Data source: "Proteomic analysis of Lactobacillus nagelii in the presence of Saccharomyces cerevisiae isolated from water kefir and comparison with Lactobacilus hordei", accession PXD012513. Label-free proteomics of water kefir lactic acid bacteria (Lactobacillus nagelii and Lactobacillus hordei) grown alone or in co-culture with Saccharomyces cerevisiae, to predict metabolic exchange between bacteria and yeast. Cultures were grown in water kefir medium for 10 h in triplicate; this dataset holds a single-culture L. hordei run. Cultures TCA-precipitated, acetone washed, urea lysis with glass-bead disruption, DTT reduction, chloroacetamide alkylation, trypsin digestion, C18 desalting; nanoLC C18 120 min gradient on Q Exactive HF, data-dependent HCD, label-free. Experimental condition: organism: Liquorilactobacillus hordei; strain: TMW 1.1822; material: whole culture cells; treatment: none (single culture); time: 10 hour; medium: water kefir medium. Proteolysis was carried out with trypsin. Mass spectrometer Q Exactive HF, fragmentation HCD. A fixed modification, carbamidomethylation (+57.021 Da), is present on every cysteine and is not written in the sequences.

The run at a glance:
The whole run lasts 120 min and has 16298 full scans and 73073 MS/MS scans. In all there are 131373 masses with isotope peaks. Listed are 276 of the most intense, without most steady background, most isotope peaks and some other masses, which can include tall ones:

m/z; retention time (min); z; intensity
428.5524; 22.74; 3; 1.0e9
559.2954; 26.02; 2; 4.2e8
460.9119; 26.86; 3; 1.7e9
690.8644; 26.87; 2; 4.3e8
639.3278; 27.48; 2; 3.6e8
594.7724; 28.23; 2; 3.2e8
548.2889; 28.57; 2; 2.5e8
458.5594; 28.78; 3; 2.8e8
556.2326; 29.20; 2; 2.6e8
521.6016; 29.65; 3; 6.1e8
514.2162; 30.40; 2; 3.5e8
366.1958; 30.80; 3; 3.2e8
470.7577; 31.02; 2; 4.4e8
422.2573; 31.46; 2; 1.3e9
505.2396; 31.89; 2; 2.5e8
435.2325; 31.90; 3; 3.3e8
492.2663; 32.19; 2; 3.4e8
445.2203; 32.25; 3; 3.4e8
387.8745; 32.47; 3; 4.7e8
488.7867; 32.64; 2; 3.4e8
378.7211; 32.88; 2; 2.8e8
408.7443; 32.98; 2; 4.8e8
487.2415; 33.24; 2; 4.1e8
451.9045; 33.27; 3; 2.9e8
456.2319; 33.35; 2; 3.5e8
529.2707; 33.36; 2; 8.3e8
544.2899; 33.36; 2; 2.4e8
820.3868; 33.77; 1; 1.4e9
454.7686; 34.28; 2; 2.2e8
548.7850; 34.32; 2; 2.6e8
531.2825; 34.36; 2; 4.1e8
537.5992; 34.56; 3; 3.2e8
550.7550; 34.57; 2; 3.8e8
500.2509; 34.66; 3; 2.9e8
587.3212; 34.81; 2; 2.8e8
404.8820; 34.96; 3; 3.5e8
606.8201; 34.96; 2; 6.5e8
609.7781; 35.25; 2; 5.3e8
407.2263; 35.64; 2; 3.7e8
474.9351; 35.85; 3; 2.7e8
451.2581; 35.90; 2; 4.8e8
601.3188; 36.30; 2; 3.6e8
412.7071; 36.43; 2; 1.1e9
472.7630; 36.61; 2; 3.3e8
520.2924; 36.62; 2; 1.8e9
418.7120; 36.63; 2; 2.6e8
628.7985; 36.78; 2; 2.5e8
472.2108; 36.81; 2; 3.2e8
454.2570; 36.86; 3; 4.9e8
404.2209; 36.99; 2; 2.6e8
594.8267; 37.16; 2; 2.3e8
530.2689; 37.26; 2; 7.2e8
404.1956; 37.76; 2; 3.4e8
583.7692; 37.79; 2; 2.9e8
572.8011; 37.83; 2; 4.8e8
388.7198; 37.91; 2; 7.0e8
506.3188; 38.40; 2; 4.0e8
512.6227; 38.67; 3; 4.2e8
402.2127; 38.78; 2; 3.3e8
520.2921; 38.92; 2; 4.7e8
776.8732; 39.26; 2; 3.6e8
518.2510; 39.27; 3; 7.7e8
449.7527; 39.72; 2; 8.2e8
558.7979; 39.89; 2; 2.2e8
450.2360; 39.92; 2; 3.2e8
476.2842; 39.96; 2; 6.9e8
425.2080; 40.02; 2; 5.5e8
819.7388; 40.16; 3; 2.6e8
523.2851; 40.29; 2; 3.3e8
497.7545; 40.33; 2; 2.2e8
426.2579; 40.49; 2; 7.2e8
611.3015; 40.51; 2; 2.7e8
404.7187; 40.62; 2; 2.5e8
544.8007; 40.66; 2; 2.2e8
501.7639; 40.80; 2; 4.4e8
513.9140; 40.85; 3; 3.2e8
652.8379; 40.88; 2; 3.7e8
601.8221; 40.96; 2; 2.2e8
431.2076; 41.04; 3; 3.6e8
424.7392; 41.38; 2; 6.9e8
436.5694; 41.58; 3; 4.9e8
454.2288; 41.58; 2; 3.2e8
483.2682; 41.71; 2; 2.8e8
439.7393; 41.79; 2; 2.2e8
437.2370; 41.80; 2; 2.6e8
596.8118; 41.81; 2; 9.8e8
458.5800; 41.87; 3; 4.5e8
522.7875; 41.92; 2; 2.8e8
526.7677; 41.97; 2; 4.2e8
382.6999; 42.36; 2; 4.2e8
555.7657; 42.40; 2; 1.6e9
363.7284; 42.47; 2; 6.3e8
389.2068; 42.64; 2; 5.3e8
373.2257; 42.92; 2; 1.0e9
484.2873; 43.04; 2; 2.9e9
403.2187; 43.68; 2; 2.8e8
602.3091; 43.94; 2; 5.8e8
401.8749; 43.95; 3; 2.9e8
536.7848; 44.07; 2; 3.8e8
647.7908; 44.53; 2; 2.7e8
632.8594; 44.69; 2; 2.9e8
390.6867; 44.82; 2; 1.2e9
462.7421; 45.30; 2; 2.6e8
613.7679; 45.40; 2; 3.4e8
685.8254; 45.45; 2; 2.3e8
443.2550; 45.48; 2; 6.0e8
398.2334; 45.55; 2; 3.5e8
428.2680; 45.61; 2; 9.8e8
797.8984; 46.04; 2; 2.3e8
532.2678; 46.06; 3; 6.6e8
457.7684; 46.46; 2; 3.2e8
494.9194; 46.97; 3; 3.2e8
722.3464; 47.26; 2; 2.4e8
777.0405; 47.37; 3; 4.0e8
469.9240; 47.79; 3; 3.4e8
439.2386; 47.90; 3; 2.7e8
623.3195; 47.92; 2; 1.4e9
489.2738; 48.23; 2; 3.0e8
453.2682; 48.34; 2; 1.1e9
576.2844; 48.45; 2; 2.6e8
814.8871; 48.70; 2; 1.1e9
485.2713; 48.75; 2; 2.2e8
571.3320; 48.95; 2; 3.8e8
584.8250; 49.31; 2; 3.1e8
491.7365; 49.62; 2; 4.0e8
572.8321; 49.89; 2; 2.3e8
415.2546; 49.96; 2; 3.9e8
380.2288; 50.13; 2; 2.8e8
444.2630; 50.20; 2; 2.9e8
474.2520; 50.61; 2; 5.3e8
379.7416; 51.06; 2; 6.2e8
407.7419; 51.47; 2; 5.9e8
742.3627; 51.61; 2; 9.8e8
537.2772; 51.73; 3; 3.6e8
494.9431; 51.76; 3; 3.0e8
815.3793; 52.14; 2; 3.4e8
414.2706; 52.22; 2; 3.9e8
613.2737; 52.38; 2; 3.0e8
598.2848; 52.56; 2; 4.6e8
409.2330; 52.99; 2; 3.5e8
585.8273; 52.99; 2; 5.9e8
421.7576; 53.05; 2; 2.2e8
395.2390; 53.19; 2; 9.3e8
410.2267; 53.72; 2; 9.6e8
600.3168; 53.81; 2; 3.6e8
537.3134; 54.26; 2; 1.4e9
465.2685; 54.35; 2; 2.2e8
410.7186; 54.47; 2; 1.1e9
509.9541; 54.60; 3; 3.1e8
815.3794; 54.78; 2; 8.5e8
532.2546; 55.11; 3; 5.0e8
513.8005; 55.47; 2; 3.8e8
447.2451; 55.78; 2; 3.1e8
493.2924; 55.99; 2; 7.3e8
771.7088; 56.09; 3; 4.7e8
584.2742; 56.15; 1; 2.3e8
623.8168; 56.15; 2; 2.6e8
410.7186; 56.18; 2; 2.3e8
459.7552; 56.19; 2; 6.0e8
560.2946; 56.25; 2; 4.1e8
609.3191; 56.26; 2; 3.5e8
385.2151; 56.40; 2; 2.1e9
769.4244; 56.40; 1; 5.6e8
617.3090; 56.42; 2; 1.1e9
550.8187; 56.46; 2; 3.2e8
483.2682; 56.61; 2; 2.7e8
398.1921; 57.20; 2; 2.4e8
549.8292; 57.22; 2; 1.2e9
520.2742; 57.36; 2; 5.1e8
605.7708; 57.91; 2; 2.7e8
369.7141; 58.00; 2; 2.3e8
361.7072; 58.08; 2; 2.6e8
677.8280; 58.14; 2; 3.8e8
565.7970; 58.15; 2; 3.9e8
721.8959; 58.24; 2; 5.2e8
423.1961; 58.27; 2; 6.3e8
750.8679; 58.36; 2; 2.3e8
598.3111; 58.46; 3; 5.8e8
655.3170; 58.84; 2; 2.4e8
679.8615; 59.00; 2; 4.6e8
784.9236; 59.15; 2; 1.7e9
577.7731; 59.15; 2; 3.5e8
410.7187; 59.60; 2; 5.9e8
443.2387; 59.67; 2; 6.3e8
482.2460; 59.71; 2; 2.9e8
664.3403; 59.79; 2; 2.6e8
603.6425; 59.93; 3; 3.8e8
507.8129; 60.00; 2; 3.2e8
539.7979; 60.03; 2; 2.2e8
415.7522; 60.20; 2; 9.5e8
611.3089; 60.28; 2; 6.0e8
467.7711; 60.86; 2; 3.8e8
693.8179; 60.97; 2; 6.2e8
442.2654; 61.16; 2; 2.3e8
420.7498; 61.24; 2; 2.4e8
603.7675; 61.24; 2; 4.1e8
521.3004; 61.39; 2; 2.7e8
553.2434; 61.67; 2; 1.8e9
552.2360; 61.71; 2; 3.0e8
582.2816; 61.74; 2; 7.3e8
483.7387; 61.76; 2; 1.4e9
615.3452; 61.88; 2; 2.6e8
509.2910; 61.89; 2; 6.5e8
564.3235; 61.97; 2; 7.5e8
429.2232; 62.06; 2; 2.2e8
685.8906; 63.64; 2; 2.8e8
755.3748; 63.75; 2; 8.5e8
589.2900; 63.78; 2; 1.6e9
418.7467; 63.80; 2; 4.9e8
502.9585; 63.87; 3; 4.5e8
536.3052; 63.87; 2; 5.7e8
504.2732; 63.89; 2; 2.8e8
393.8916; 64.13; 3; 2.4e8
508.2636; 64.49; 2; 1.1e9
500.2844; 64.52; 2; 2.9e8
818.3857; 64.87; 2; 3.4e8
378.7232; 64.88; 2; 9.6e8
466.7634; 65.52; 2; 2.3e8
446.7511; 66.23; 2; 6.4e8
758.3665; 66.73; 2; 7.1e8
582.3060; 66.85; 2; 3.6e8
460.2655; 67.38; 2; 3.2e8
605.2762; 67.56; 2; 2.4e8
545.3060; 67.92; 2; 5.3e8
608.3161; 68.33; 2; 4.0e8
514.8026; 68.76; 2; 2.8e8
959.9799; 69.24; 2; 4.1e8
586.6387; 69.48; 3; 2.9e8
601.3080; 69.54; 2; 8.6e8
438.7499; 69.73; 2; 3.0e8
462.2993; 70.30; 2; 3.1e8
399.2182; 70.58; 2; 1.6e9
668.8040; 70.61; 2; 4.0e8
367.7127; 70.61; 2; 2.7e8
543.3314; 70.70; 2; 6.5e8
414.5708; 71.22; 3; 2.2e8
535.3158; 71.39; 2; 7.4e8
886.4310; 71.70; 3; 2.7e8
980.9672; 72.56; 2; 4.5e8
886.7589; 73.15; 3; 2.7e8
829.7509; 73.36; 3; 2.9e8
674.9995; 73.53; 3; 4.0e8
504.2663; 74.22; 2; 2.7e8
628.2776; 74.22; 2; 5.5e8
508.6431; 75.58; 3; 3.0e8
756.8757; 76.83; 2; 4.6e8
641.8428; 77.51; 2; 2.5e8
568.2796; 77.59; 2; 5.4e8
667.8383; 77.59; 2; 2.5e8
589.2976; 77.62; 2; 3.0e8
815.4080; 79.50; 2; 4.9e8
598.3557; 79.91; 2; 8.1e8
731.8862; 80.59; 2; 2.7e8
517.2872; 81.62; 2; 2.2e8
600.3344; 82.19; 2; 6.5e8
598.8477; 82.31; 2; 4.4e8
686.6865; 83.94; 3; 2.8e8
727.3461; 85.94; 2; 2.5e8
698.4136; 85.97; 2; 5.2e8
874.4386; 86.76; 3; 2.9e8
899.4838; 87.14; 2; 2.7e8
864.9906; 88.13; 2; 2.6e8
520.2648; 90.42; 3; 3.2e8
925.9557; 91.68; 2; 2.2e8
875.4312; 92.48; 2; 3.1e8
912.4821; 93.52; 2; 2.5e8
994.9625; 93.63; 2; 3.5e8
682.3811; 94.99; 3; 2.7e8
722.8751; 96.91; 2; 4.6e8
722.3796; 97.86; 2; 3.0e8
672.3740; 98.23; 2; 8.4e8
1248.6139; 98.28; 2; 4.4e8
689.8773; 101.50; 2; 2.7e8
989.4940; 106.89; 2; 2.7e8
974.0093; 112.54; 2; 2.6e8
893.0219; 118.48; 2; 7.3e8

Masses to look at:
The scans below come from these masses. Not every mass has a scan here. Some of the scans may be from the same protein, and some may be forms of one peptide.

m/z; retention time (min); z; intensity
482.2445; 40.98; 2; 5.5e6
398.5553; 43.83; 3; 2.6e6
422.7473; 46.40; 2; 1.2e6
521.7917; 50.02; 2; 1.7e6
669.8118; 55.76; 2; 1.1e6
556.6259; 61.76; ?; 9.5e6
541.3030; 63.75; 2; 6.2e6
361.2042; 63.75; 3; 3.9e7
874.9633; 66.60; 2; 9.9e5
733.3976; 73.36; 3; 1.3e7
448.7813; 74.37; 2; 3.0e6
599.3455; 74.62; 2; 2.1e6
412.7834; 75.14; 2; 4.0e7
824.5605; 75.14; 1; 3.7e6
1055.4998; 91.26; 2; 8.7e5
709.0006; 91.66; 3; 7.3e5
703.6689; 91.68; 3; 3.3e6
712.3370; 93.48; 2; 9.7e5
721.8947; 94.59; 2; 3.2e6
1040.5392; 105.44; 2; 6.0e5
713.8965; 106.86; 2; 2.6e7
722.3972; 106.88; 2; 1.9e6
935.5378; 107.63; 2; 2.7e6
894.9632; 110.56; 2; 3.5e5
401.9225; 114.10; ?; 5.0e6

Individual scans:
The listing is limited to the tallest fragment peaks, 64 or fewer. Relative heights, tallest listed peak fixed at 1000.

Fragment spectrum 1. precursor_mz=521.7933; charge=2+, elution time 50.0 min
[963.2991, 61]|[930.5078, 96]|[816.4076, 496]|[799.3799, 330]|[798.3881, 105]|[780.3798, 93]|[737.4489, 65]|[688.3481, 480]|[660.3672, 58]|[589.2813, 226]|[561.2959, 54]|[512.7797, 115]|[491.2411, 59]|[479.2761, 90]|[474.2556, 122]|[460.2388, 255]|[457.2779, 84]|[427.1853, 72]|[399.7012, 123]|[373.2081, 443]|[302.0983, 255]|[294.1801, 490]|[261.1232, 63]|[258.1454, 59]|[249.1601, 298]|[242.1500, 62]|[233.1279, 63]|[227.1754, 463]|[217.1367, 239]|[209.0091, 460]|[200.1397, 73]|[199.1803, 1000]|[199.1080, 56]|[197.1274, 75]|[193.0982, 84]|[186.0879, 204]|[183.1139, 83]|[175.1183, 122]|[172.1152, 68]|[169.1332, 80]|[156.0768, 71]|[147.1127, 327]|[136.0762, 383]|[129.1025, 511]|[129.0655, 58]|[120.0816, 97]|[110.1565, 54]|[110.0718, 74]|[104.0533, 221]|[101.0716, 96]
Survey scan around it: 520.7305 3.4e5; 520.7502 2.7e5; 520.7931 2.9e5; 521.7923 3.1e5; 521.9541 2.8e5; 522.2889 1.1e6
What each peak is: 147.1127 [y1 +K], 373.2081 [y3 +PE], 474.2556 [y4 +T], 589.2813 [y5 +D], 688.3481 [y6 +V], 816.4076 [y7 +Q], 227.1754 [b2 +LL], 129.1025 [y1-H2O], 258.1454 [y2-H2O], 799.3799 [y7-NH3], 399.7012 [y7-H2O^2+], 199.1803 [a2], 199.1080 [int. TP], 242.1500 [int. LQ], 101.0716 [Q immonium]
Best hit: LLQVDTPEK (99%)
From: ABC-type quaternary amine transporter (BSQ49_12035, A0A3S6QXM0, Liquorilactobacillus hordei)

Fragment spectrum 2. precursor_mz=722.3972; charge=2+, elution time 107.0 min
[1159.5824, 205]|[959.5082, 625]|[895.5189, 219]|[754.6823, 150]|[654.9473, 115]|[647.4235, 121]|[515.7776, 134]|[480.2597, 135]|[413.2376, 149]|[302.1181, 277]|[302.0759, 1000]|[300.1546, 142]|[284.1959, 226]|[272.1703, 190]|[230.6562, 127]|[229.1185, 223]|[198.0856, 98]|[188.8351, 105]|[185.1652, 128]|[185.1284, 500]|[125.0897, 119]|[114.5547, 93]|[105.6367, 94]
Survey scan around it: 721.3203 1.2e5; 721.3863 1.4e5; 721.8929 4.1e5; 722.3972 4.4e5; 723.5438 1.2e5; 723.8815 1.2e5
What each peak is: 959.5082 [y8], 480.2597 [y8^2+], 515.7776 [y9^2+ +A], 1159.5824 [y10 +E], 185.1284 [b2 +AL], 284.1959 [b3 +V], 413.2376 [b4 +E], 300.1546 [int. VEA]
Best hit: ALVEAPVM(+15.99)WAALR via the M+1 peak (85%); another sequence or form (15%)
From: Fructosamine deglycase (BSQ49_12370, A0A3Q8CB36, Liquorilactobacillus hordei)

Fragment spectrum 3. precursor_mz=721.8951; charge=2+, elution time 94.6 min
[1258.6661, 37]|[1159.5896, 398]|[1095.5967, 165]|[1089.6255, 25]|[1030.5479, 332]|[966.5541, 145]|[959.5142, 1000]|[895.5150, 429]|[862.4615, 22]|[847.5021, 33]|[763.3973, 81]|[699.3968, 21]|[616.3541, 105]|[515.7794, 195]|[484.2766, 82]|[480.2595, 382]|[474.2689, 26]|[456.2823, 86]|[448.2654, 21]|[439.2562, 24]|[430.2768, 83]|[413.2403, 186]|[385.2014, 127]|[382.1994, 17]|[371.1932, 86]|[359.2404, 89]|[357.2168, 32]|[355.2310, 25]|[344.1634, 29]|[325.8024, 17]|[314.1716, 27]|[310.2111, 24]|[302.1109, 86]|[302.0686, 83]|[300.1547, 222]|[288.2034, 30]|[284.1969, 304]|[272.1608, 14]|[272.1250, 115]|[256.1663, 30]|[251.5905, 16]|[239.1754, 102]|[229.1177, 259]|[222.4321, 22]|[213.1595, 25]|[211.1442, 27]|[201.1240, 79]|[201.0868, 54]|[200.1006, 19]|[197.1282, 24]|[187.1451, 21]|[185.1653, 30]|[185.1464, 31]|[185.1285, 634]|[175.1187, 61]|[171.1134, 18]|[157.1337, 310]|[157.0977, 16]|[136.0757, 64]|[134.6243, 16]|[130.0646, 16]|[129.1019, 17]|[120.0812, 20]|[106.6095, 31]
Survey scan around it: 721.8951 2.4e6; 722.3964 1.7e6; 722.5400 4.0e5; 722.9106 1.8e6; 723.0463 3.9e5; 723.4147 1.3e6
What each peak is: 175.1187 [y1 +R], 288.2034 [y2 +L], 359.2404 [y3 +A], 430.2768 [y4 +A], 616.3541 [y5 +W], 763.3973 [y6 +M(+15.99)], 382.1994 [y6^2+], 862.4615 [y7 +V], 959.5142 [y8 +P], 480.2595 [y8^2+], 1030.5479 [y9 +A], 515.7794 [y9^2+], 1159.5896 [y10 +E], 1258.6661 [y11 +V], 185.1285 [b2 +AL], 284.1969 [b3 +V], 413.2403 [b4 +E], 484.2766 [b5 +A], 699.3968 [y6-CH4SO], 895.5150 [y8-CH4SO], 966.5541 [y9-CH4SO], 1095.5967 [y10-CH4SO], 157.1337 [a2], 456.2823 [a5], 185.1653 [int. LV-CO], 197.1282 [int. PV], 201.0868 [int. EA], 201.1240 [int. VE-CO], 213.1595 [int. LV], 229.1177 [int. VE], 256.1663 [int. AAL], 300.1547 [int. VEA], 344.1634 [int. PVM(+15.99)]
Best hit: ALVEAPVM(+15.99)WAALR (99%)
From: Fructosamine deglycase (BSQ49_12370, A0A3Q8CB36, Liquorilactobacillus hordei)

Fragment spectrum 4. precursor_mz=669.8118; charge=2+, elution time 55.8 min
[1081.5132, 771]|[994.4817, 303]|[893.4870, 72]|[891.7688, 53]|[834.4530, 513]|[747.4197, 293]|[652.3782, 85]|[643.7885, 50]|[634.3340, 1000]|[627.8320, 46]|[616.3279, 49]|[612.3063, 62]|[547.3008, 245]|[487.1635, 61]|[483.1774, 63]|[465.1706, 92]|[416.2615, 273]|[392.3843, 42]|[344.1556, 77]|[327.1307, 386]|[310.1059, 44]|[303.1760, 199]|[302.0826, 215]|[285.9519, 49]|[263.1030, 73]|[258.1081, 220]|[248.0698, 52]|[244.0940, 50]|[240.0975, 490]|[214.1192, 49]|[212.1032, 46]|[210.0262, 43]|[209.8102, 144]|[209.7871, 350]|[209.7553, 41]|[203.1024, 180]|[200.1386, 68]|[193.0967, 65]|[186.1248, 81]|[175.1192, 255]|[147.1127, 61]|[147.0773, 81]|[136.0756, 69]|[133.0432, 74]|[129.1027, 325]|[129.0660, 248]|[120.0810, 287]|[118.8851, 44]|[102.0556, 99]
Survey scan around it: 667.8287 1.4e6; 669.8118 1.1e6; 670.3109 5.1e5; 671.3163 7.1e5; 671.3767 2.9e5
What each peak is: 175.1192 [y1 +R], 303.1760 [y2 +Q], 416.2615 [y3 +L], 547.3008 [y4 +M], 634.3340 [y5 +S], 747.4197 [y6 +I], 834.4530 [y7 +S], 994.4817 [y8 +C], 1081.5132 [y9 +S], 258.1081 [b2 +EQ], 616.3279 [y5-H2O], 240.0975 [b2-H2O], 327.1307 [b3-H2O], 487.1635 [b4-H2O], 102.0556 [a1], 248.0698 [int. SC], 133.0432 [C(cam) immonium]
Best hit: EQSCSISMLQR (99%)
From: DNA translocase FtsK (BSQ49_03335, A0A3Q8CY97, Liquorilactobacillus hordei)

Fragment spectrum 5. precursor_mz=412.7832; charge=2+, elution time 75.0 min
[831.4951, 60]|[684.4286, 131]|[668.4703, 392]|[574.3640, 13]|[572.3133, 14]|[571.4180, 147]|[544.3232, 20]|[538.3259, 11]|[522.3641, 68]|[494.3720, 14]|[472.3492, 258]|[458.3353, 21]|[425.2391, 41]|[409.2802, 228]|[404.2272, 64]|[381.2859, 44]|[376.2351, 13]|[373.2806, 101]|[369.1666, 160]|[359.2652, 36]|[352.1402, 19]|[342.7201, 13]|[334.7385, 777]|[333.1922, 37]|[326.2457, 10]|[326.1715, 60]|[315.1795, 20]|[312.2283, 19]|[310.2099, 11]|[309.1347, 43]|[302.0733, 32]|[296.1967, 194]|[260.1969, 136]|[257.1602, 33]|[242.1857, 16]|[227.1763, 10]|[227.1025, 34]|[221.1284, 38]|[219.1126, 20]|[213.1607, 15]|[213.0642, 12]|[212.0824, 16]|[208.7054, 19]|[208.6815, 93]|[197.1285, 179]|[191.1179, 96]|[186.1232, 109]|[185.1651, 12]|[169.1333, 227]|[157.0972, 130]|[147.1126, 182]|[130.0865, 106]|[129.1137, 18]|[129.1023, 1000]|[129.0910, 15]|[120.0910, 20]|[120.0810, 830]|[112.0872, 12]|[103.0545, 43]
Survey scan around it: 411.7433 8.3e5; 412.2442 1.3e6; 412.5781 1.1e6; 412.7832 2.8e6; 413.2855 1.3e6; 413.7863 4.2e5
What each peak is: 147.1126 [y1 +K], 260.1969 [y2 +L], 373.2806 [y3 +L], 472.3492 [y4 +V], 571.4180 [y5 +V], 668.4703 [y6 +P], 334.7385 [y6^2+], 157.0972 [b2 +GV], 130.0865 [y1-NH3], 242.1857 [y2-H2O], 129.1023 [a2], 169.1333 [int. VP-CO], 185.1651 [int. VL-CO], 197.1285 [int. VP], 213.1607 [int. VL], 227.1763 [int. LL], 296.1967 [int. VPV], 312.2283 [int. VVL], 326.2457 [int. VLL], 409.2802 [int. PVVL], 522.3641 [int. PVVLL]
Best hit: GVPVVLLK (99%)
From: Fructosamine deglycase (BSQ49_12370, A0A3Q8CB36, Liquorilactobacillus hordei)

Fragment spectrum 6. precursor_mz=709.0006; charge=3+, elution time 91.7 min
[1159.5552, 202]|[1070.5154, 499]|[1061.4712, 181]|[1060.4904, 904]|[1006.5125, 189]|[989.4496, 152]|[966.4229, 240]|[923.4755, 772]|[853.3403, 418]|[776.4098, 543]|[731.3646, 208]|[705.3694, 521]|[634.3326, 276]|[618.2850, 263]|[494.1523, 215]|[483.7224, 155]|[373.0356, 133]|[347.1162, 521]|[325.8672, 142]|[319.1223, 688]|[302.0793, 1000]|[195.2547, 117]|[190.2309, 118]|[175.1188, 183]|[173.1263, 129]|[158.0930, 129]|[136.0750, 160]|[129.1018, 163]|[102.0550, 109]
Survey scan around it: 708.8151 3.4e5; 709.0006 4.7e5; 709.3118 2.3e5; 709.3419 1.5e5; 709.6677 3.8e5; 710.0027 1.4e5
What each peak is: 175.1188 [y1 +R], 618.2850 [y5], 731.3646 [y6 +I], 989.4496 [y8 +EE], 1060.4904 [y9 +A], 1159.5552 [y10 +V], 853.3403 [b7], 966.4229 [b8 +L], 483.7224 [b8^2+], 158.0930 [y1-NH3], 102.0550 [E immonium]
Best hit: HLPEDM(+15.99)NLVAEEIDEQAR (90%)
From: Fructosamine deglycase (BSQ49_12370, A0A3Q8CB36, Liquorilactobacillus hordei)
Likely co-fragmented peptide: CWM(+15.99)FAALNTMR/2 at m/z 708.81, with 347.1162 [b2], 494.1523 [b3], 634.3326 [y5], 705.3694 [y6], 776.4098 [y7], 923.4755 [y8], 1070.5154 [y9]

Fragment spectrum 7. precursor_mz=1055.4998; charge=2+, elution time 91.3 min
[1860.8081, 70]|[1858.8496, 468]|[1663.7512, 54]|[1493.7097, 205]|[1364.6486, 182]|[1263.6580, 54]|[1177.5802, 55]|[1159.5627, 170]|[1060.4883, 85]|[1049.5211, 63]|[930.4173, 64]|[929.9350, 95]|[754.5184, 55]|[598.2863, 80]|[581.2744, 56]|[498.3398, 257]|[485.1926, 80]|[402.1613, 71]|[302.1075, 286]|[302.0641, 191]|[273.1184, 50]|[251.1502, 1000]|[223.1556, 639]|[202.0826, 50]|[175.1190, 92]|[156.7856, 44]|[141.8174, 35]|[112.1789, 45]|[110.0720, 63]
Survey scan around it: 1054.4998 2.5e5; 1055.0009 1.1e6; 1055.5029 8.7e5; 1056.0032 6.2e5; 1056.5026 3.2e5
What each peak is: 175.1190 [y1 +R], 1060.4883 [y9], 1159.5627 [y10 +V], 1858.8496 [y16], 929.9350 [y16^2+], 251.1502 [b2 +HL], 1049.5211 [b9], 223.1556 [a2], 110.0720 [H immonium]
Best hit: HLPEDMNLVAEEIDEQAR via the M+1 peak (60%); another sequence or form (40%)
From: Fructosamine deglycase (BSQ49_12370, A0A3Q8CB36, Liquorilactobacillus hordei), if the peptide is right

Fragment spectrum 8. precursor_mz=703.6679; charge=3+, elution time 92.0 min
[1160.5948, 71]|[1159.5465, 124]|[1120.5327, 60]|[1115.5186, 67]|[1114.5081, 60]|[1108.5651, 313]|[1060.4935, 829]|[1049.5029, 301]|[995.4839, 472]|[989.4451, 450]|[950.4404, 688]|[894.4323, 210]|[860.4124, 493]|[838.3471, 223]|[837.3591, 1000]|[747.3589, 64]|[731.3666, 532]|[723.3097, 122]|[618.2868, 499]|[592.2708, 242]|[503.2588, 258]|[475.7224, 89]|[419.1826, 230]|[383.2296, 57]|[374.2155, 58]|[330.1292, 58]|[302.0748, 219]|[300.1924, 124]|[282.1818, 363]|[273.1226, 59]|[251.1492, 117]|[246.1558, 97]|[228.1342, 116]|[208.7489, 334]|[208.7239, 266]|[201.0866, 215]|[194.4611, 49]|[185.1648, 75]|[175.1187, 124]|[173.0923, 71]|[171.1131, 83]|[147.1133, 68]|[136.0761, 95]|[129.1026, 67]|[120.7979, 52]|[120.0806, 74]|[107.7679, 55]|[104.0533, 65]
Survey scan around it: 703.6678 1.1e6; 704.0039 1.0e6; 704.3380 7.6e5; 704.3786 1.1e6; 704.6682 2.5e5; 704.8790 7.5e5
Against scan 6, this peptide measures about 16.00 Da lighter. The peaks in common include that scan's y1, y5, y6, y8, y9 and y10. Shifted by that mass, divided by the ion's charge: that scan's b7 to 837.3591, b8 to 950.4404, b8^2+ to 475.7224.
What each peak is: 175.1187 [y1 +R], 246.1558 [y2 +A], 374.2155 [y3 +Q], 503.2588 [y4 +E], 618.2868 [y5 +D], 731.3666 [y6 +I], 860.4124 [y7 +E], 989.4451 [y8 +E], 1060.4935 [y9 +A], 1159.5465 [y10 +V], 251.1492 [b2 +HL], 592.2708 [b5 +PED], 723.3097 [b6 +M], 837.3591 [b7 +N], 419.1826 [b7^2+], 950.4404 [b8 +L], 475.7224 [b8^2+], 1049.5029 [b9 +V], 1120.5327 [b10 +A], 171.1131 [int. VA], 173.0923 [int. AE-CO], 201.0866 [int. AE], 228.1342 [int. NL], 330.1292 [int. AEE], 104.0533 [M immonium]
Best hit: HLPEDMNLVAEEIDEQAR (99%)
From: Fructosamine deglycase (BSQ49_12370, A0A3Q8CB36, Liquorilactobacillus hordei)

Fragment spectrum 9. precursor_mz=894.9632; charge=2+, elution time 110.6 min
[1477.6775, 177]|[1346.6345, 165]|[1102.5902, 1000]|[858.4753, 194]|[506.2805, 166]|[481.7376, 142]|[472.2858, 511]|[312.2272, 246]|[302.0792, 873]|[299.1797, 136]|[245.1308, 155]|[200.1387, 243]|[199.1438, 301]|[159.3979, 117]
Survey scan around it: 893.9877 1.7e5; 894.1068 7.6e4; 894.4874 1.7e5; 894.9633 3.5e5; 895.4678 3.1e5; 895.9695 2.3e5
What each peak is: 472.2858 [y4], 858.4753 [y8], 1102.5902 [y10 +PF], 1346.6345 [y12 +DE], 1477.6775 [y13 +M], 199.1438 [b2 +VV], 312.2272 [b3 +L], 245.1308 [int. LM]
Best hit: VVLMDEPFSALDPISR (90%)
From: ABC-type quaternary amine transporter (BSQ49_12035, A0A3S6QXM0, Liquorilactobacillus hordei)

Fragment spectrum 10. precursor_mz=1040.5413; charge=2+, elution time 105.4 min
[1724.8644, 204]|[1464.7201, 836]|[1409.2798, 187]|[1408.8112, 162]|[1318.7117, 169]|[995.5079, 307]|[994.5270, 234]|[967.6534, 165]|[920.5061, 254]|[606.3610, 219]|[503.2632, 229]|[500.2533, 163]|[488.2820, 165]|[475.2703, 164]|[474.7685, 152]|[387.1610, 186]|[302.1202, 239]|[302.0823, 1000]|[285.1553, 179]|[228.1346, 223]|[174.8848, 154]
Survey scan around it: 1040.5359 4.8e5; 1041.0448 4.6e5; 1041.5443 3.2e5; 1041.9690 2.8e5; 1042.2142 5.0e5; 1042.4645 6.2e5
What each peak is: 606.3610 [y5], 920.5061 [y8 +TNV], 1464.7201 [y13], 1724.8644 [y15 +FI], 228.1346 [b2 +VQ], 285.1553 [b3 +G], 503.2632 [b5 +AF]
Best hit: VQGAFISDQDVTNVVNFVK (90%)
From: DNA translocase FtsK (BSQ49_03335, A0A3Q8CY97, Liquorilactobacillus hordei)

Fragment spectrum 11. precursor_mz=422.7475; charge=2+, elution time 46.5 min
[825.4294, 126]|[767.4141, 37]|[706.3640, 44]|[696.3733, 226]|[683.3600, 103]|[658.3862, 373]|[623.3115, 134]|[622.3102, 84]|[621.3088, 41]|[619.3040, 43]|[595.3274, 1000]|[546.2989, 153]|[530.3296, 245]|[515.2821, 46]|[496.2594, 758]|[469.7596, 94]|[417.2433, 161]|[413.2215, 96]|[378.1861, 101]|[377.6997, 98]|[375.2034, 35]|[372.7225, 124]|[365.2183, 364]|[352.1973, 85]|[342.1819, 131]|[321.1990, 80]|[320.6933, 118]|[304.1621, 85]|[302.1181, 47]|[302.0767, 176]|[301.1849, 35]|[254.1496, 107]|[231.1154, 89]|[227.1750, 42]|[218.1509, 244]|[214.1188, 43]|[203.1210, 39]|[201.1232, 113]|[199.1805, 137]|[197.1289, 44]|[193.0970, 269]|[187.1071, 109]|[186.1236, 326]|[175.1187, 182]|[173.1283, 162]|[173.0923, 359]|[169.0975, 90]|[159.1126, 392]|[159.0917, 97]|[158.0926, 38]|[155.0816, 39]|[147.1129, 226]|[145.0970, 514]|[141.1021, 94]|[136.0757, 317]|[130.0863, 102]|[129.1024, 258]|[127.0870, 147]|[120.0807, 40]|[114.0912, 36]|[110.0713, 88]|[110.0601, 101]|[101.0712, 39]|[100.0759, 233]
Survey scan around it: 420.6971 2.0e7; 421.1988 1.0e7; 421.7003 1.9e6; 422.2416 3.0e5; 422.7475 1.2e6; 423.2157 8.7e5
What each peak is: 175.1187 [y1 +R], 304.1621 [y2 +E], 417.2433 [y3 +I], 530.3296 [y4 +L], 658.3862 [y5 +Q], 187.1071 [b2 +SV], 158.0926 [y1-NH3], 320.6933 [y5-H2O^2+], 169.0975 [b2-H2O], 159.1126 [a2], 101.0712 [Q immonium]
Best hit: SVQLIER (95%)
From: Cytosine permease (BSQ49_04500, A0A3Q8C9A2, Liquorilactobacillus hordei)

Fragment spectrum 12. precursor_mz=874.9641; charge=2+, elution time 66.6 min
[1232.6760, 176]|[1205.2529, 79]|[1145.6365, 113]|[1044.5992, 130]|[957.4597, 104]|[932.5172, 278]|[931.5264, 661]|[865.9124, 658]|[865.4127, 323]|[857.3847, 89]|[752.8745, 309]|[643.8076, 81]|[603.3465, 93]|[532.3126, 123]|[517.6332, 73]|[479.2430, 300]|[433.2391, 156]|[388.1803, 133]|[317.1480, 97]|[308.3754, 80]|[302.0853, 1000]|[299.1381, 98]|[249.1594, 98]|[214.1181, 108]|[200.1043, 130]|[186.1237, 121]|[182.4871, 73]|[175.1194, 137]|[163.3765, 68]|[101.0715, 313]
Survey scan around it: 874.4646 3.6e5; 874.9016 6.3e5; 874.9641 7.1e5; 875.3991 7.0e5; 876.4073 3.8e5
What each peak is: no assignments
Best hit: no confident match
Several fragments fit a peptide of similar m/z: TSQAQSTIGTAVAVSQAK/2 at m/z 874.46, with 317.1480 [b3], 388.1803 [b4], 433.2391 [y4], 532.3126 [y5], 603.3465 [y6], 931.5264 [y10], 1044.5992 [y11]

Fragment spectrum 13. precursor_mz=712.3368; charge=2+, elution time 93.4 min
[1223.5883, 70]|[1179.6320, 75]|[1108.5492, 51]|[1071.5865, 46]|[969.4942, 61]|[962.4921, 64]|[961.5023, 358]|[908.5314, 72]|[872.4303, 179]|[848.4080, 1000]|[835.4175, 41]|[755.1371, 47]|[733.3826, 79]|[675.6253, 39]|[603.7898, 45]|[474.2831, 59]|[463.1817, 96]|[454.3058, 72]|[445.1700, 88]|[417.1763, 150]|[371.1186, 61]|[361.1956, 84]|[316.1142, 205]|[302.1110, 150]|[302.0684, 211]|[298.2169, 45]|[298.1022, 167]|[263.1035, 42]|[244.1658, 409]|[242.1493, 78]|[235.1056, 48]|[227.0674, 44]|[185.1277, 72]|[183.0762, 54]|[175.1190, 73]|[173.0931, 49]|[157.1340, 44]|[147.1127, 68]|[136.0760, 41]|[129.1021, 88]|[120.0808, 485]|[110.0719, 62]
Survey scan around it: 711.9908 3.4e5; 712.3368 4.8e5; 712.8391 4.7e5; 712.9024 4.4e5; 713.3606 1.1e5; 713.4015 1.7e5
What each peak is: no assignments
Best hit: no peptide assigned

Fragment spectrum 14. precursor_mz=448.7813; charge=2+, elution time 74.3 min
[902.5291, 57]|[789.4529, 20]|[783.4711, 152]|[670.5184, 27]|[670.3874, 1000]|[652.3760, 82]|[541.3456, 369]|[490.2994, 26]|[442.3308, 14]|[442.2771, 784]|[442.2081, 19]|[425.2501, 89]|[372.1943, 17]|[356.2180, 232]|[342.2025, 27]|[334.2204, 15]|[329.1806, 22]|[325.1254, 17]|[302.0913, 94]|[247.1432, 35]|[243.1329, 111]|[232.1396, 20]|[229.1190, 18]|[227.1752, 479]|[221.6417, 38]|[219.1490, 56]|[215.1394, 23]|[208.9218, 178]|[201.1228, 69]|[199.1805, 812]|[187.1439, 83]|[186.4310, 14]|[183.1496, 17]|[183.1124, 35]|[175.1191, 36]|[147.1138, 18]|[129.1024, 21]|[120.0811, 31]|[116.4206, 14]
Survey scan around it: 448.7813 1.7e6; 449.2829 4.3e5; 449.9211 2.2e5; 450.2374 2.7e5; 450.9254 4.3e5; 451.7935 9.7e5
What each peak is: 175.1191 [y1 +R], 232.1396 [y2 +G], 442.2771 [y4 +PL], 221.6417 [y4^2+], 541.3456 [y5 +V], 670.3874 [y6 +E], 783.4711 [y7 +L], 227.1752 [b2 +LL], 356.2180 [b3 +E], 425.2501 [y4-NH3], 652.3760 [y6-H2O], 199.1805 [a2], 201.1228 [int. EV-CO], 215.1394 [int. LE-CO], 229.1190 [int. EV], 243.1329 [int. LE], 342.2025 [int. LEV]
Best hit: LLEVPLGR (99%)
From: DNA translocase FtsK (BSQ49_03335, A0A3Q8CY97, Liquorilactobacillus hordei)

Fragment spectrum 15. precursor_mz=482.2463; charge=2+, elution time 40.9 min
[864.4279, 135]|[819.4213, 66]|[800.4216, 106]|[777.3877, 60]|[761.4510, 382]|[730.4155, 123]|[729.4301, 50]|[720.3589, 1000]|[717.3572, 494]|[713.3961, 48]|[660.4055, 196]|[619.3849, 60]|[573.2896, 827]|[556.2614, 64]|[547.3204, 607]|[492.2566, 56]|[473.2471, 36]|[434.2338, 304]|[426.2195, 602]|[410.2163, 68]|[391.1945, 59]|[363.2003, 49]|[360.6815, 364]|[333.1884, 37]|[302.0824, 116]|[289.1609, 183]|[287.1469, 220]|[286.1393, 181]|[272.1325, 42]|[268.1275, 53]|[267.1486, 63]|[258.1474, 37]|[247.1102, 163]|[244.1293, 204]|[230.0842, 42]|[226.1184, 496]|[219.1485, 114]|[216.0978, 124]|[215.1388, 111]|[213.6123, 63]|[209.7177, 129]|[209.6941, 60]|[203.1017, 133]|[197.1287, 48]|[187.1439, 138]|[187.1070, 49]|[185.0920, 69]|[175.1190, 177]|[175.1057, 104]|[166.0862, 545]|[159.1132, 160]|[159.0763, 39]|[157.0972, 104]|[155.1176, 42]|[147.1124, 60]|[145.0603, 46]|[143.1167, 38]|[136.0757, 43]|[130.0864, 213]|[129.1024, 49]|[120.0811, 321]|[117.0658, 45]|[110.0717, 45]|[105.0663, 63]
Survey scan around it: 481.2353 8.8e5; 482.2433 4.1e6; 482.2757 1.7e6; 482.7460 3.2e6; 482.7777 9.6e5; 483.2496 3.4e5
What each peak is: 175.1190 [y1 +R], 289.1609 [y2 +N], 426.2195 [y3 +H], 573.2896 [y4 +F], 287.1469 [y4^2+], 720.3589 [y5 +F], 360.6815 [y5^2+], 819.4213 [y6 +V], 410.2163 [y6^2+], 145.0603 [b2 +GS], 244.1293 [b3 +V], 391.1945 [b4 +F], 272.1325 [y2-NH3], 556.2614 [y4-NH3], 226.1184 [b3-H2O], 117.0658 [a2], 363.2003 [a4], 159.1132 [int. SV-CO], 187.1070 [int. SV], 110.0717 [H immonium], 120.0811 [F immonium]
Best hit: GSVFFHNR (90%)
From: Diadenylate cyclase (dacA, A0A3S6QQ93, Liquorilactobacillus hordei)

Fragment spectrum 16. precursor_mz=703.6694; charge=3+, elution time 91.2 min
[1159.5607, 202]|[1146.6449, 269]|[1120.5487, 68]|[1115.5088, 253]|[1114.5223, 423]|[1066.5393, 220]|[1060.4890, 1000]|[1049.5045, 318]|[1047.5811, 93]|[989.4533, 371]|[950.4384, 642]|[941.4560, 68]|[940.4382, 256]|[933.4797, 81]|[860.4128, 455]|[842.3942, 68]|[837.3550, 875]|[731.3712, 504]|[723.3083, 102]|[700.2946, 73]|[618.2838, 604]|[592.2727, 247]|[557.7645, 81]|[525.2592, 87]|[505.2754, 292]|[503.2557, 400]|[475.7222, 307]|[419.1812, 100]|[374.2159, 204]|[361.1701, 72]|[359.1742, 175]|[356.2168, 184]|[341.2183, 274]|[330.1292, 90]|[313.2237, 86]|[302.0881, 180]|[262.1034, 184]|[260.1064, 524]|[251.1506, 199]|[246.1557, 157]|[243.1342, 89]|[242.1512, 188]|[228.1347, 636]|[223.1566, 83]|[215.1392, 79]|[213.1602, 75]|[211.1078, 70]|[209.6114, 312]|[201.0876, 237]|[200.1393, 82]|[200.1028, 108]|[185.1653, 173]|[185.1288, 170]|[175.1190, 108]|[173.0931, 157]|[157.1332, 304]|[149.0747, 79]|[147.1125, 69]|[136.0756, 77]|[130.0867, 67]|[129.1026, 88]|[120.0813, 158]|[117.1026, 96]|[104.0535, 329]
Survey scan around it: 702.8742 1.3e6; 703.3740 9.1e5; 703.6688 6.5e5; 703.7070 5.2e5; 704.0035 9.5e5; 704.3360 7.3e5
The same precursor as scan 8. The peaks in common include scan 8's y3, y4, y5, y6, y7, y8, y9 and y10.
What each peak is: 175.1190 [y1 +R], 246.1557 [y2 +A], 374.2159 [y3 +Q], 503.2557 [y4 +E], 618.2838 [y5 +D], 731.3712 [y6 +I], 860.4128 [y7 +E], 989.4533 [y8 +E], 1060.4890 [y9 +A], 1159.5607 [y10 +V], 251.1506 [b2 +HL], 592.2727 [b5 +PED], 723.3083 [b6 +M], 837.3550 [b7 +N], 419.1812 [b7^2+], 950.4384 [b8 +L], 475.7222 [b8^2+], 1049.5045 [b9 +V], 525.2592 [b9^2+], 1120.5487 [b10 +A], 842.3942 [y7-H2O], 223.1566 [a2], 173.0931 [int. AE-CO], 185.1653 [int. LV-CO], 200.1028 [int. QA], 200.1393 [int. NL-CO], 201.0876 [int. AE], 213.1602 [int. LV], 215.1392 [int. EI-CO], 228.1347 [int. NL], 243.1342 [int. EI], 330.1292 [int. AEE], 359.1742 [int. MNL], 700.2946 [int. PEDMNL], 104.0535 [M immonium]
Best hit: HLPEDMNLVAEEIDEQAR (99%)
From: Fructosamine deglycase (BSQ49_12370, A0A3Q8CB36, Liquorilactobacillus hordei)

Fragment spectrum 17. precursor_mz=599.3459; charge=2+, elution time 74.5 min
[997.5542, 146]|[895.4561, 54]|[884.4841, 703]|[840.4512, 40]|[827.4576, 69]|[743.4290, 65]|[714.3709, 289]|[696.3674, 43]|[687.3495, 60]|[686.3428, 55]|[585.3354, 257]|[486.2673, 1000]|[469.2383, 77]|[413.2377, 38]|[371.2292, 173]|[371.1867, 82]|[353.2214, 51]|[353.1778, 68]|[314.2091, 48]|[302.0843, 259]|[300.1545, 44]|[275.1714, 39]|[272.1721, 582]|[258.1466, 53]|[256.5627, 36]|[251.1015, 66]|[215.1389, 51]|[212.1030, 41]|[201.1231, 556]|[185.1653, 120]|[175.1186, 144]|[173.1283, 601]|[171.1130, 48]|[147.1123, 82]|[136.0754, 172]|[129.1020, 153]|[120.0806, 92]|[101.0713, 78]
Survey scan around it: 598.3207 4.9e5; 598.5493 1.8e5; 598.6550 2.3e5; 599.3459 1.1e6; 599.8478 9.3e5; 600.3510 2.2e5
What each peak is: 147.1123 [y1 +K], 275.1714 [y2 +Q], 486.2673 [y4 +PN], 585.3354 [y5 +V], 714.3709 [y6 +E], 827.4576 [y7 +I], 884.4841 [y8 +G], 201.1231 [b2 +SL], 314.2091 [b3 +I], 371.2292 [b4 +G], 129.1020 [y1-H2O], 258.1466 [y2-NH3], 469.2383 [y4-NH3], 696.3674 [y6-H2O], 353.2214 [b4-H2O], 173.1283 [a2], 171.1130 [int. IG], 212.1030 [int. PN], 300.1545 [int. GIE], 413.2377 [int. IGIE], 101.0713 [Q immonium]
Best hit: SLIGIEVPNQK (99%)
From: DNA translocase FtsK (BSQ49_03335, A0A3Q8CY97, Liquorilactobacillus hordei)

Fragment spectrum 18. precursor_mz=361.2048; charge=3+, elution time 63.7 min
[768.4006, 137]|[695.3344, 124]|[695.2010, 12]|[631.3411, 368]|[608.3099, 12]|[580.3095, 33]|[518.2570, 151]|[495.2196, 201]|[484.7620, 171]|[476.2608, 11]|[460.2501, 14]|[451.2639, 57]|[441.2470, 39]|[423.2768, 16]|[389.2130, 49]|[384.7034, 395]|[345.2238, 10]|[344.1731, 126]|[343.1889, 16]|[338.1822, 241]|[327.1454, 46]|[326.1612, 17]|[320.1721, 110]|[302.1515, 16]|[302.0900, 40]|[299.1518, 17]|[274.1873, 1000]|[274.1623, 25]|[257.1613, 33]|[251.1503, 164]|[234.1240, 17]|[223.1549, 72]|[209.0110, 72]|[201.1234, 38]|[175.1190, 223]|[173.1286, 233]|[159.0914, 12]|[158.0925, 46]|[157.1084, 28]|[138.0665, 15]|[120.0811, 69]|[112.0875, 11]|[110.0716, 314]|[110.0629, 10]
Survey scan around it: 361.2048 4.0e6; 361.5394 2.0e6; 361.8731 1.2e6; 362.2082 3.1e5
What each peak is: 175.1190 [y1 +R], 274.1873 [y2 +V], 389.2130 [y3 +D], 518.2570 [y4 +E], 631.3411 [y5 +L], 768.4006 [y6 +H], 384.7034 [y6^2+], 441.2470 [y7^2+ +L], 484.7620 [y8^2+ +S], 201.1234 [b2 +IS], 451.2639 [b4 +LH], 157.1084 [y1-H2O], 158.0925 [y1-NH3], 257.1613 [y2-NH3], 173.1286 [a2], 223.1549 [int. LH-CO], 251.1503 [int. LH], 320.1721 [int. SLH-H2O], 338.1822 [int. SLH], 495.2196 [int. HLED], 110.0716 [H immonium], 112.0875 [R-NH3 immonium]
Best hit: ISLHLEDVR (99%)
From: Fructosamine deglycase (BSQ49_12370, A0A3Q8CB36, Liquorilactobacillus hordei)

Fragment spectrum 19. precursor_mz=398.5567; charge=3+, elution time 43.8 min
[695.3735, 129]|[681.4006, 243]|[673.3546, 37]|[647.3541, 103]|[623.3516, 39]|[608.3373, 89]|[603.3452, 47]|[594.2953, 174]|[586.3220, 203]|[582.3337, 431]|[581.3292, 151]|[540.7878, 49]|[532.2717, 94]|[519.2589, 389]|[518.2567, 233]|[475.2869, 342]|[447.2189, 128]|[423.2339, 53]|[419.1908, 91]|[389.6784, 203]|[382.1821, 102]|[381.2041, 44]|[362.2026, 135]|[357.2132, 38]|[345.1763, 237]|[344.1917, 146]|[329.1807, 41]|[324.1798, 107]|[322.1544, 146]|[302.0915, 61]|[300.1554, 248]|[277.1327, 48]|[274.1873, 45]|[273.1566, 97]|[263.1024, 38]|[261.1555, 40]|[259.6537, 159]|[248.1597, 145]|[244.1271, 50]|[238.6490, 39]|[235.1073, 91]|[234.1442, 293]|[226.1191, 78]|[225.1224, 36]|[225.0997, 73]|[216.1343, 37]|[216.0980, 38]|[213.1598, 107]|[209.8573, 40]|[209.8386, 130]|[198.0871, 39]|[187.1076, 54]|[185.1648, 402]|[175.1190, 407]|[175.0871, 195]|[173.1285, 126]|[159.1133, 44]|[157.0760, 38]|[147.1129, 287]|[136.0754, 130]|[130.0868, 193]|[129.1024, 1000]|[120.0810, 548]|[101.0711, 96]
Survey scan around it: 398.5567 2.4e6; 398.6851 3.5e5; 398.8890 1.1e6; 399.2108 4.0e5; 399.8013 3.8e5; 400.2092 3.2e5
What each peak is: 147.1129 [y1 +K], 261.1555 [y4^2+ +FNL], 608.3373 [y5 +S], 540.7878 [y9^2+], 586.3220 [b5], 673.3546 [b6 +S], 129.1024 [y1-H2O], 130.0868 [y1-NH3], 357.2132 [y3-NH3], 532.2717 [y9-NH3^2+], 120.0810 [F immonium]
Best hit: IDPFISFNLK (90%)
From: Membrane protein PTM1 (PTM1, P32857, Saccharomyces cerevisiae)

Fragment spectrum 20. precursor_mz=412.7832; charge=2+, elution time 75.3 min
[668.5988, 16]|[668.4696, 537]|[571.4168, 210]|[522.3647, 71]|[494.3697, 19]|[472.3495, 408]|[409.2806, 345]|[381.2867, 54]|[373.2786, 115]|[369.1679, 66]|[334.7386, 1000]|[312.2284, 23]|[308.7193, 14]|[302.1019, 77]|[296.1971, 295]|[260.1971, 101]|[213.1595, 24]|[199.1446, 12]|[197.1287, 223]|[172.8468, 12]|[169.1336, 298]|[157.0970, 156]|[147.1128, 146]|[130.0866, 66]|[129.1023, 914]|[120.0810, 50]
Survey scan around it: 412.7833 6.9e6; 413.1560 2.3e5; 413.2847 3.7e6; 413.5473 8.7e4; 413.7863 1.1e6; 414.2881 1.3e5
The same precursor as scan 5 and at about the same time. Shared peaks include that scan's b2, y1, y2, y3, y4, y5, y6 and y6^2+.
What each peak is: 147.1128 [y1 +K], 260.1971 [y2 +L], 373.2786 [y3 +L], 472.3495 [y4 +V], 571.4168 [y5 +V], 668.4696 [y6 +P], 334.7386 [y6^2+], 157.0970 [b2 +GV], 130.0866 [y1-NH3], 129.1023 [a2], 169.1336 [int. VP-CO], 197.1287 [int. VP], 199.1446 [int. VV], 213.1595 [int. VL], 296.1971 [int. VPV], 312.2284 [int. VVL], 409.2806 [int. PVVL], 522.3647 [int. PVVLL]
Best hit: GVPVVLLK (99%)
From: Fructosamine deglycase (BSQ49_12370, A0A3Q8CB36, Liquorilactobacillus hordei)

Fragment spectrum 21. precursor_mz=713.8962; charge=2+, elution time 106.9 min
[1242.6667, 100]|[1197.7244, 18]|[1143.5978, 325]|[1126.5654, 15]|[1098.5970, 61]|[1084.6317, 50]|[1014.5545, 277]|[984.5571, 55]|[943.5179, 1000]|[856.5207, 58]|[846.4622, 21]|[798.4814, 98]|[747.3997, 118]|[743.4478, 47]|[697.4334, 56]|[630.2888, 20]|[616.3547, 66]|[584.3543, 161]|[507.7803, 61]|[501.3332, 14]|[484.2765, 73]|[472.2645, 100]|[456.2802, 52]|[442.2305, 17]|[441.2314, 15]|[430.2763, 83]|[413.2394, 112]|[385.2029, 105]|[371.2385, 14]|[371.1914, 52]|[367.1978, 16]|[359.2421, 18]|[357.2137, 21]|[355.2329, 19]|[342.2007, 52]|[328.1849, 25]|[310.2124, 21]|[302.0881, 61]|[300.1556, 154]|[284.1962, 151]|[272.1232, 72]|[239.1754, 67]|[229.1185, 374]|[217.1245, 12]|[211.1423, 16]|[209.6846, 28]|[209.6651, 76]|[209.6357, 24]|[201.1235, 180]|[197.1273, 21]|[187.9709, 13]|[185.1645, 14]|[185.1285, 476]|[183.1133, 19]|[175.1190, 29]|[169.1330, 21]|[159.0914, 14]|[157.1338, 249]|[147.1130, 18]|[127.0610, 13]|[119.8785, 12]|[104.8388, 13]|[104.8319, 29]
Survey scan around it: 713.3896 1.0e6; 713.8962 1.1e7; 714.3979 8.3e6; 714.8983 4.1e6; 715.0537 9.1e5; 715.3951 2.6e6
Compared with scan 3, this peptide measures about 16.00 Da lighter. Recurring here: scan 3's b2, b3, b4, b5, y1, y3, y4 and y5. Moved by the same mass, divided by the ion's charge: that scan's y6 to 747.3997, y7 to 846.4622, y8 to 943.5179, y8^2+ to 472.2645, y9 to 1014.5545.
What each peak is: 175.1190 [y1 +R], 359.2421 [y3 +AL], 430.2763 [y4 +A], 616.3547 [y5 +W], 747.3997 [y6 +M], 846.4622 [y7 +V], 943.5179 [y8 +P], 472.2645 [y8^2+], 1014.5545 [y9 +A], 507.7803 [y9^2+], 1143.5978 [y10 +E], 1242.6667 [y11 +V], 185.1285 [b2 +AL], 284.1962 [b3 +V], 413.2394 [b4 +E], 484.2765 [b5 +A], 1126.5654 [y10-NH3], 157.1338 [a2], 456.2802 [a5], 169.1330 [int. PV-CO], 197.1273 [int. PV], 201.1235 [int. VE-CO], 229.1185 [int. VE], 300.1556 [int. VEA], 342.2007 [int. LVE], 159.0914 [W immonium]
Best hit: ALVEAPVMWAALR (99%)
From: Fructosamine deglycase (BSQ49_12370, A0A3Q8CB36, Liquorilactobacillus hordei)

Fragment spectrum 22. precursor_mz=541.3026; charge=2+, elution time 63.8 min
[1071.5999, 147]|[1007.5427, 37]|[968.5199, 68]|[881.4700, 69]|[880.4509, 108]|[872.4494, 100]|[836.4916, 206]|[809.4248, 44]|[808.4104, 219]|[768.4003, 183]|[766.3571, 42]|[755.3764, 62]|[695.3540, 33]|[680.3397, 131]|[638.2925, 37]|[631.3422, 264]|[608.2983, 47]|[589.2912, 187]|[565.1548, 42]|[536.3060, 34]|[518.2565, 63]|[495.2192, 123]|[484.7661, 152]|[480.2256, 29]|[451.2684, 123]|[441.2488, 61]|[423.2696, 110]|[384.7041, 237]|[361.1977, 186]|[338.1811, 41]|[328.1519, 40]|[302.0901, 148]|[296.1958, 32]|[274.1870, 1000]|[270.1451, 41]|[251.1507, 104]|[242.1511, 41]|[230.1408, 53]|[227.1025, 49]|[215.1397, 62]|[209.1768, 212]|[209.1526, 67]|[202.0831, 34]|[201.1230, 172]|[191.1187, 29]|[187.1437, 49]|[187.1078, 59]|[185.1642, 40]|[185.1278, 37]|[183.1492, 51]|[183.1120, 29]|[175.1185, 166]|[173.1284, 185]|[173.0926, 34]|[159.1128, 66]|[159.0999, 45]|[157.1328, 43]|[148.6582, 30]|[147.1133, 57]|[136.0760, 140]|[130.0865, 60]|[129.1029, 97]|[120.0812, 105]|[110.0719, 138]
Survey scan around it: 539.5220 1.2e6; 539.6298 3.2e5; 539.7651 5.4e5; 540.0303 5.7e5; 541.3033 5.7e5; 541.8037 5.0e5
Same neutral mass as scan 18, at another charge and at about the same time. Shared peaks include that scan's y1, y2, y4, y5, y6, y6^2+, y7^2+ and y8^2+.
What each peak is: 175.1185 [y1 +R], 274.1870 [y2 +V], 518.2565 [y4 +ED], 631.3422 [y5 +L], 768.4003 [y6 +H], 384.7041 [y6^2+], 881.4700 [y7 +L], 441.2488 [y7^2+], 968.5199 [y8 +S], 484.7661 [y8^2+], 201.1230 [b2 +IS], 451.2684 [b4 +LH], 808.4104 [b7 +LED], 183.1120 [b2-H2O], 296.1958 [b3-H2O], 173.1284 [a2], 423.2696 [a4], 251.1507 [int. LH], 338.1811 [int. SLH], 495.2192 [int. HLED], 110.0719 [H immonium]
Best hit: ISLHLEDVR (99%)
From: Fructosamine deglycase (BSQ49_12370, A0A3Q8CB36, Liquorilactobacillus hordei)

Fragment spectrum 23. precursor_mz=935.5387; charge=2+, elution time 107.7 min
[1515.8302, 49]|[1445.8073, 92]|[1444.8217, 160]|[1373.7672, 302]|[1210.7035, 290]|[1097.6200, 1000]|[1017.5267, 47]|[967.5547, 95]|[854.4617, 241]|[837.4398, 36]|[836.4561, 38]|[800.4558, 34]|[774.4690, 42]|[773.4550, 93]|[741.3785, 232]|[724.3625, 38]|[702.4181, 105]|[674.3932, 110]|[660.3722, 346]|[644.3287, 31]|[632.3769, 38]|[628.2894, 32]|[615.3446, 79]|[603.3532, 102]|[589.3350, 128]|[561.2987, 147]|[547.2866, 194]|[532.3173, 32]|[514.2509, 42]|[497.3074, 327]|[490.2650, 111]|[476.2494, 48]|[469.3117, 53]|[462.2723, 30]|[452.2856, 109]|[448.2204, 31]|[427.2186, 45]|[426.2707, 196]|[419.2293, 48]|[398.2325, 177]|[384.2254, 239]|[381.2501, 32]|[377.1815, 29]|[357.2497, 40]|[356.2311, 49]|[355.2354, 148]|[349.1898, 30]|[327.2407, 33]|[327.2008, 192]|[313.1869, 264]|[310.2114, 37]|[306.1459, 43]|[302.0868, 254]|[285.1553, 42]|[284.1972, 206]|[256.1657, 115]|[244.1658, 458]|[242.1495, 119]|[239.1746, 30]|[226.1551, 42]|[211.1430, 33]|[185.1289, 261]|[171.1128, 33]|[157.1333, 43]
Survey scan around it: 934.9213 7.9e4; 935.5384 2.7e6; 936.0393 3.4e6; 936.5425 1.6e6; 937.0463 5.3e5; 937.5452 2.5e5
What each peak is: 244.1658 [y2 +PK], 357.2497 [y3 +I], 800.4558 [y7], 1097.6200 [y10 +PLS], 1210.7035 [y11 +L], 1373.7672 [y12 +Y], 1515.8302 [y14 +AA], 185.1289 [b2 +IA], 284.1972 [b3 +V], 355.2354 [b4 +A], 426.2707 [b5 +A], 497.3074 [b6 +A], 660.3722 [b7 +Y], 773.4550 [b8 +L], 226.1551 [y2-H2O], 157.1333 [a2], 327.2407 [a4], 469.3117 [a6], 632.3769 [a7], 171.1128 [int. AV], 211.1430 [int. LP], 242.1495 [int. AVA], 306.1459 [int. AAY], 313.1869 [int. AVAA], 377.1815 [int. AAAY], 419.2293 [int. AAYL], 427.2186 [int. PLSE], 514.2509 [int. PLSES], 628.2894 [int. PLSESN]
Best hit: IAVAAAYLPLSESNLIPK (99%)
From: Diadenylate cyclase (dacA, A0A3S6QQ93, Liquorilactobacillus hordei)

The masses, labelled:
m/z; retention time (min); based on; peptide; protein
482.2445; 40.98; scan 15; GSVFFHNR; dacA
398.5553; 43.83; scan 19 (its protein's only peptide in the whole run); IDPFISFNLK; PTM1 (rests on one peptide)
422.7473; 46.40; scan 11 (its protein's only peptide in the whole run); SVQLIER; Cytosine permease (A0A3Q8C9A2) (rests on one peptide)
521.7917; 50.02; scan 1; LLQVDTPEK; ABC-type quaternary amine transporter (A0A3S6QXM0)
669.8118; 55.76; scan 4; EQSCSISMLQR; DNA translocase FtsK (A0A3Q8CY97)
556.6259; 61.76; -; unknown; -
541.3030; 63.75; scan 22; ISLHLEDVR; Fructosamine deglycase (A0A3Q8CB36)
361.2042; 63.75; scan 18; ISLHLEDVR; Fructosamine deglycase (A0A3Q8CB36)
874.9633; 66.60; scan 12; unknown; -
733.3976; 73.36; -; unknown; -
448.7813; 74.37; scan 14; LLEVPLGR; DNA translocase FtsK (A0A3Q8CY97)
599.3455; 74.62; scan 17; SLIGIEVPNQK; DNA translocase FtsK (A0A3Q8CY97)
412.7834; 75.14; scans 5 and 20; GVPVVLLK; Fructosamine deglycase (A0A3Q8CB36)
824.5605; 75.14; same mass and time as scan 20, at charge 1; GVPVVLLK; Fructosamine deglycase (A0A3Q8CB36)
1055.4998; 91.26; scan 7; HLPEDMNLVAEEIDEQAR via the M+1 peak (uncertain); Fructosamine deglycase (A0A3Q8CB36), if the peptide is right
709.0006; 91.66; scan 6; HLPEDM(+15.99)NLVAEEIDEQAR; Fructosamine deglycase (A0A3Q8CB36)
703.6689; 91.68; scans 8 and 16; HLPEDMNLVAEEIDEQAR; Fructosamine deglycase (A0A3Q8CB36)
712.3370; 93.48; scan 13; unknown; -
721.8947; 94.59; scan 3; ALVEAPVM(+15.99)WAALR; Fructosamine deglycase (A0A3Q8CB36)
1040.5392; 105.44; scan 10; VQGAFISDQDVTNVVNFVK; DNA translocase FtsK (A0A3Q8CY97)
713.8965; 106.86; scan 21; ALVEAPVMWAALR; Fructosamine deglycase (A0A3Q8CB36)
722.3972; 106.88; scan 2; ALVEAPVM(+15.99)WAALR via the M+1 peak; Fructosamine deglycase (A0A3Q8CB36)
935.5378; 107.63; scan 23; IAVAAAYLPLSESNLIPK; dacA
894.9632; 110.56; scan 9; VVLMDEPFSALDPISR; ABC-type quaternary amine transporter (A0A3S6QXM0)
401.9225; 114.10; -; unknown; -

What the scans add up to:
- Scans 1 and 9: 2 peptides of ABC-type quaternary amine transporter (BSQ49_12035, A0A3S6QXM0, Liquorilactobacillus hordei). These scans cover residues 158-173 and 216-224 of its 319 residues.
- Scans 2, 3, 5, 6, 8, 16, 18, 20, 21 and 22: 4 peptides of Fructosamine deglycase (BSQ49_12370, A0A3Q8CB36, Liquorilactobacillus hordei). These scans cover residues 170-187, 246-253, 295-307 and 309-317 of its 332 residues. Scan 7 may belong here too.
- Scans 4, 10, 14 and 17: 4 peptides of DNA translocase FtsK (BSQ49_03335, A0A3Q8CY97, Liquorilactobacillus hordei). These scans cover residues 387-397, 417-424, 654-672 and 713-723 of its 768 residues.
- Scans 15 and 23: 2 peptides of Diadenylate cyclase (dacA, A0A3S6QQ93, Liquorilactobacillus hordei). These scans cover residues 97-104 and 182-199 of its 280 residues.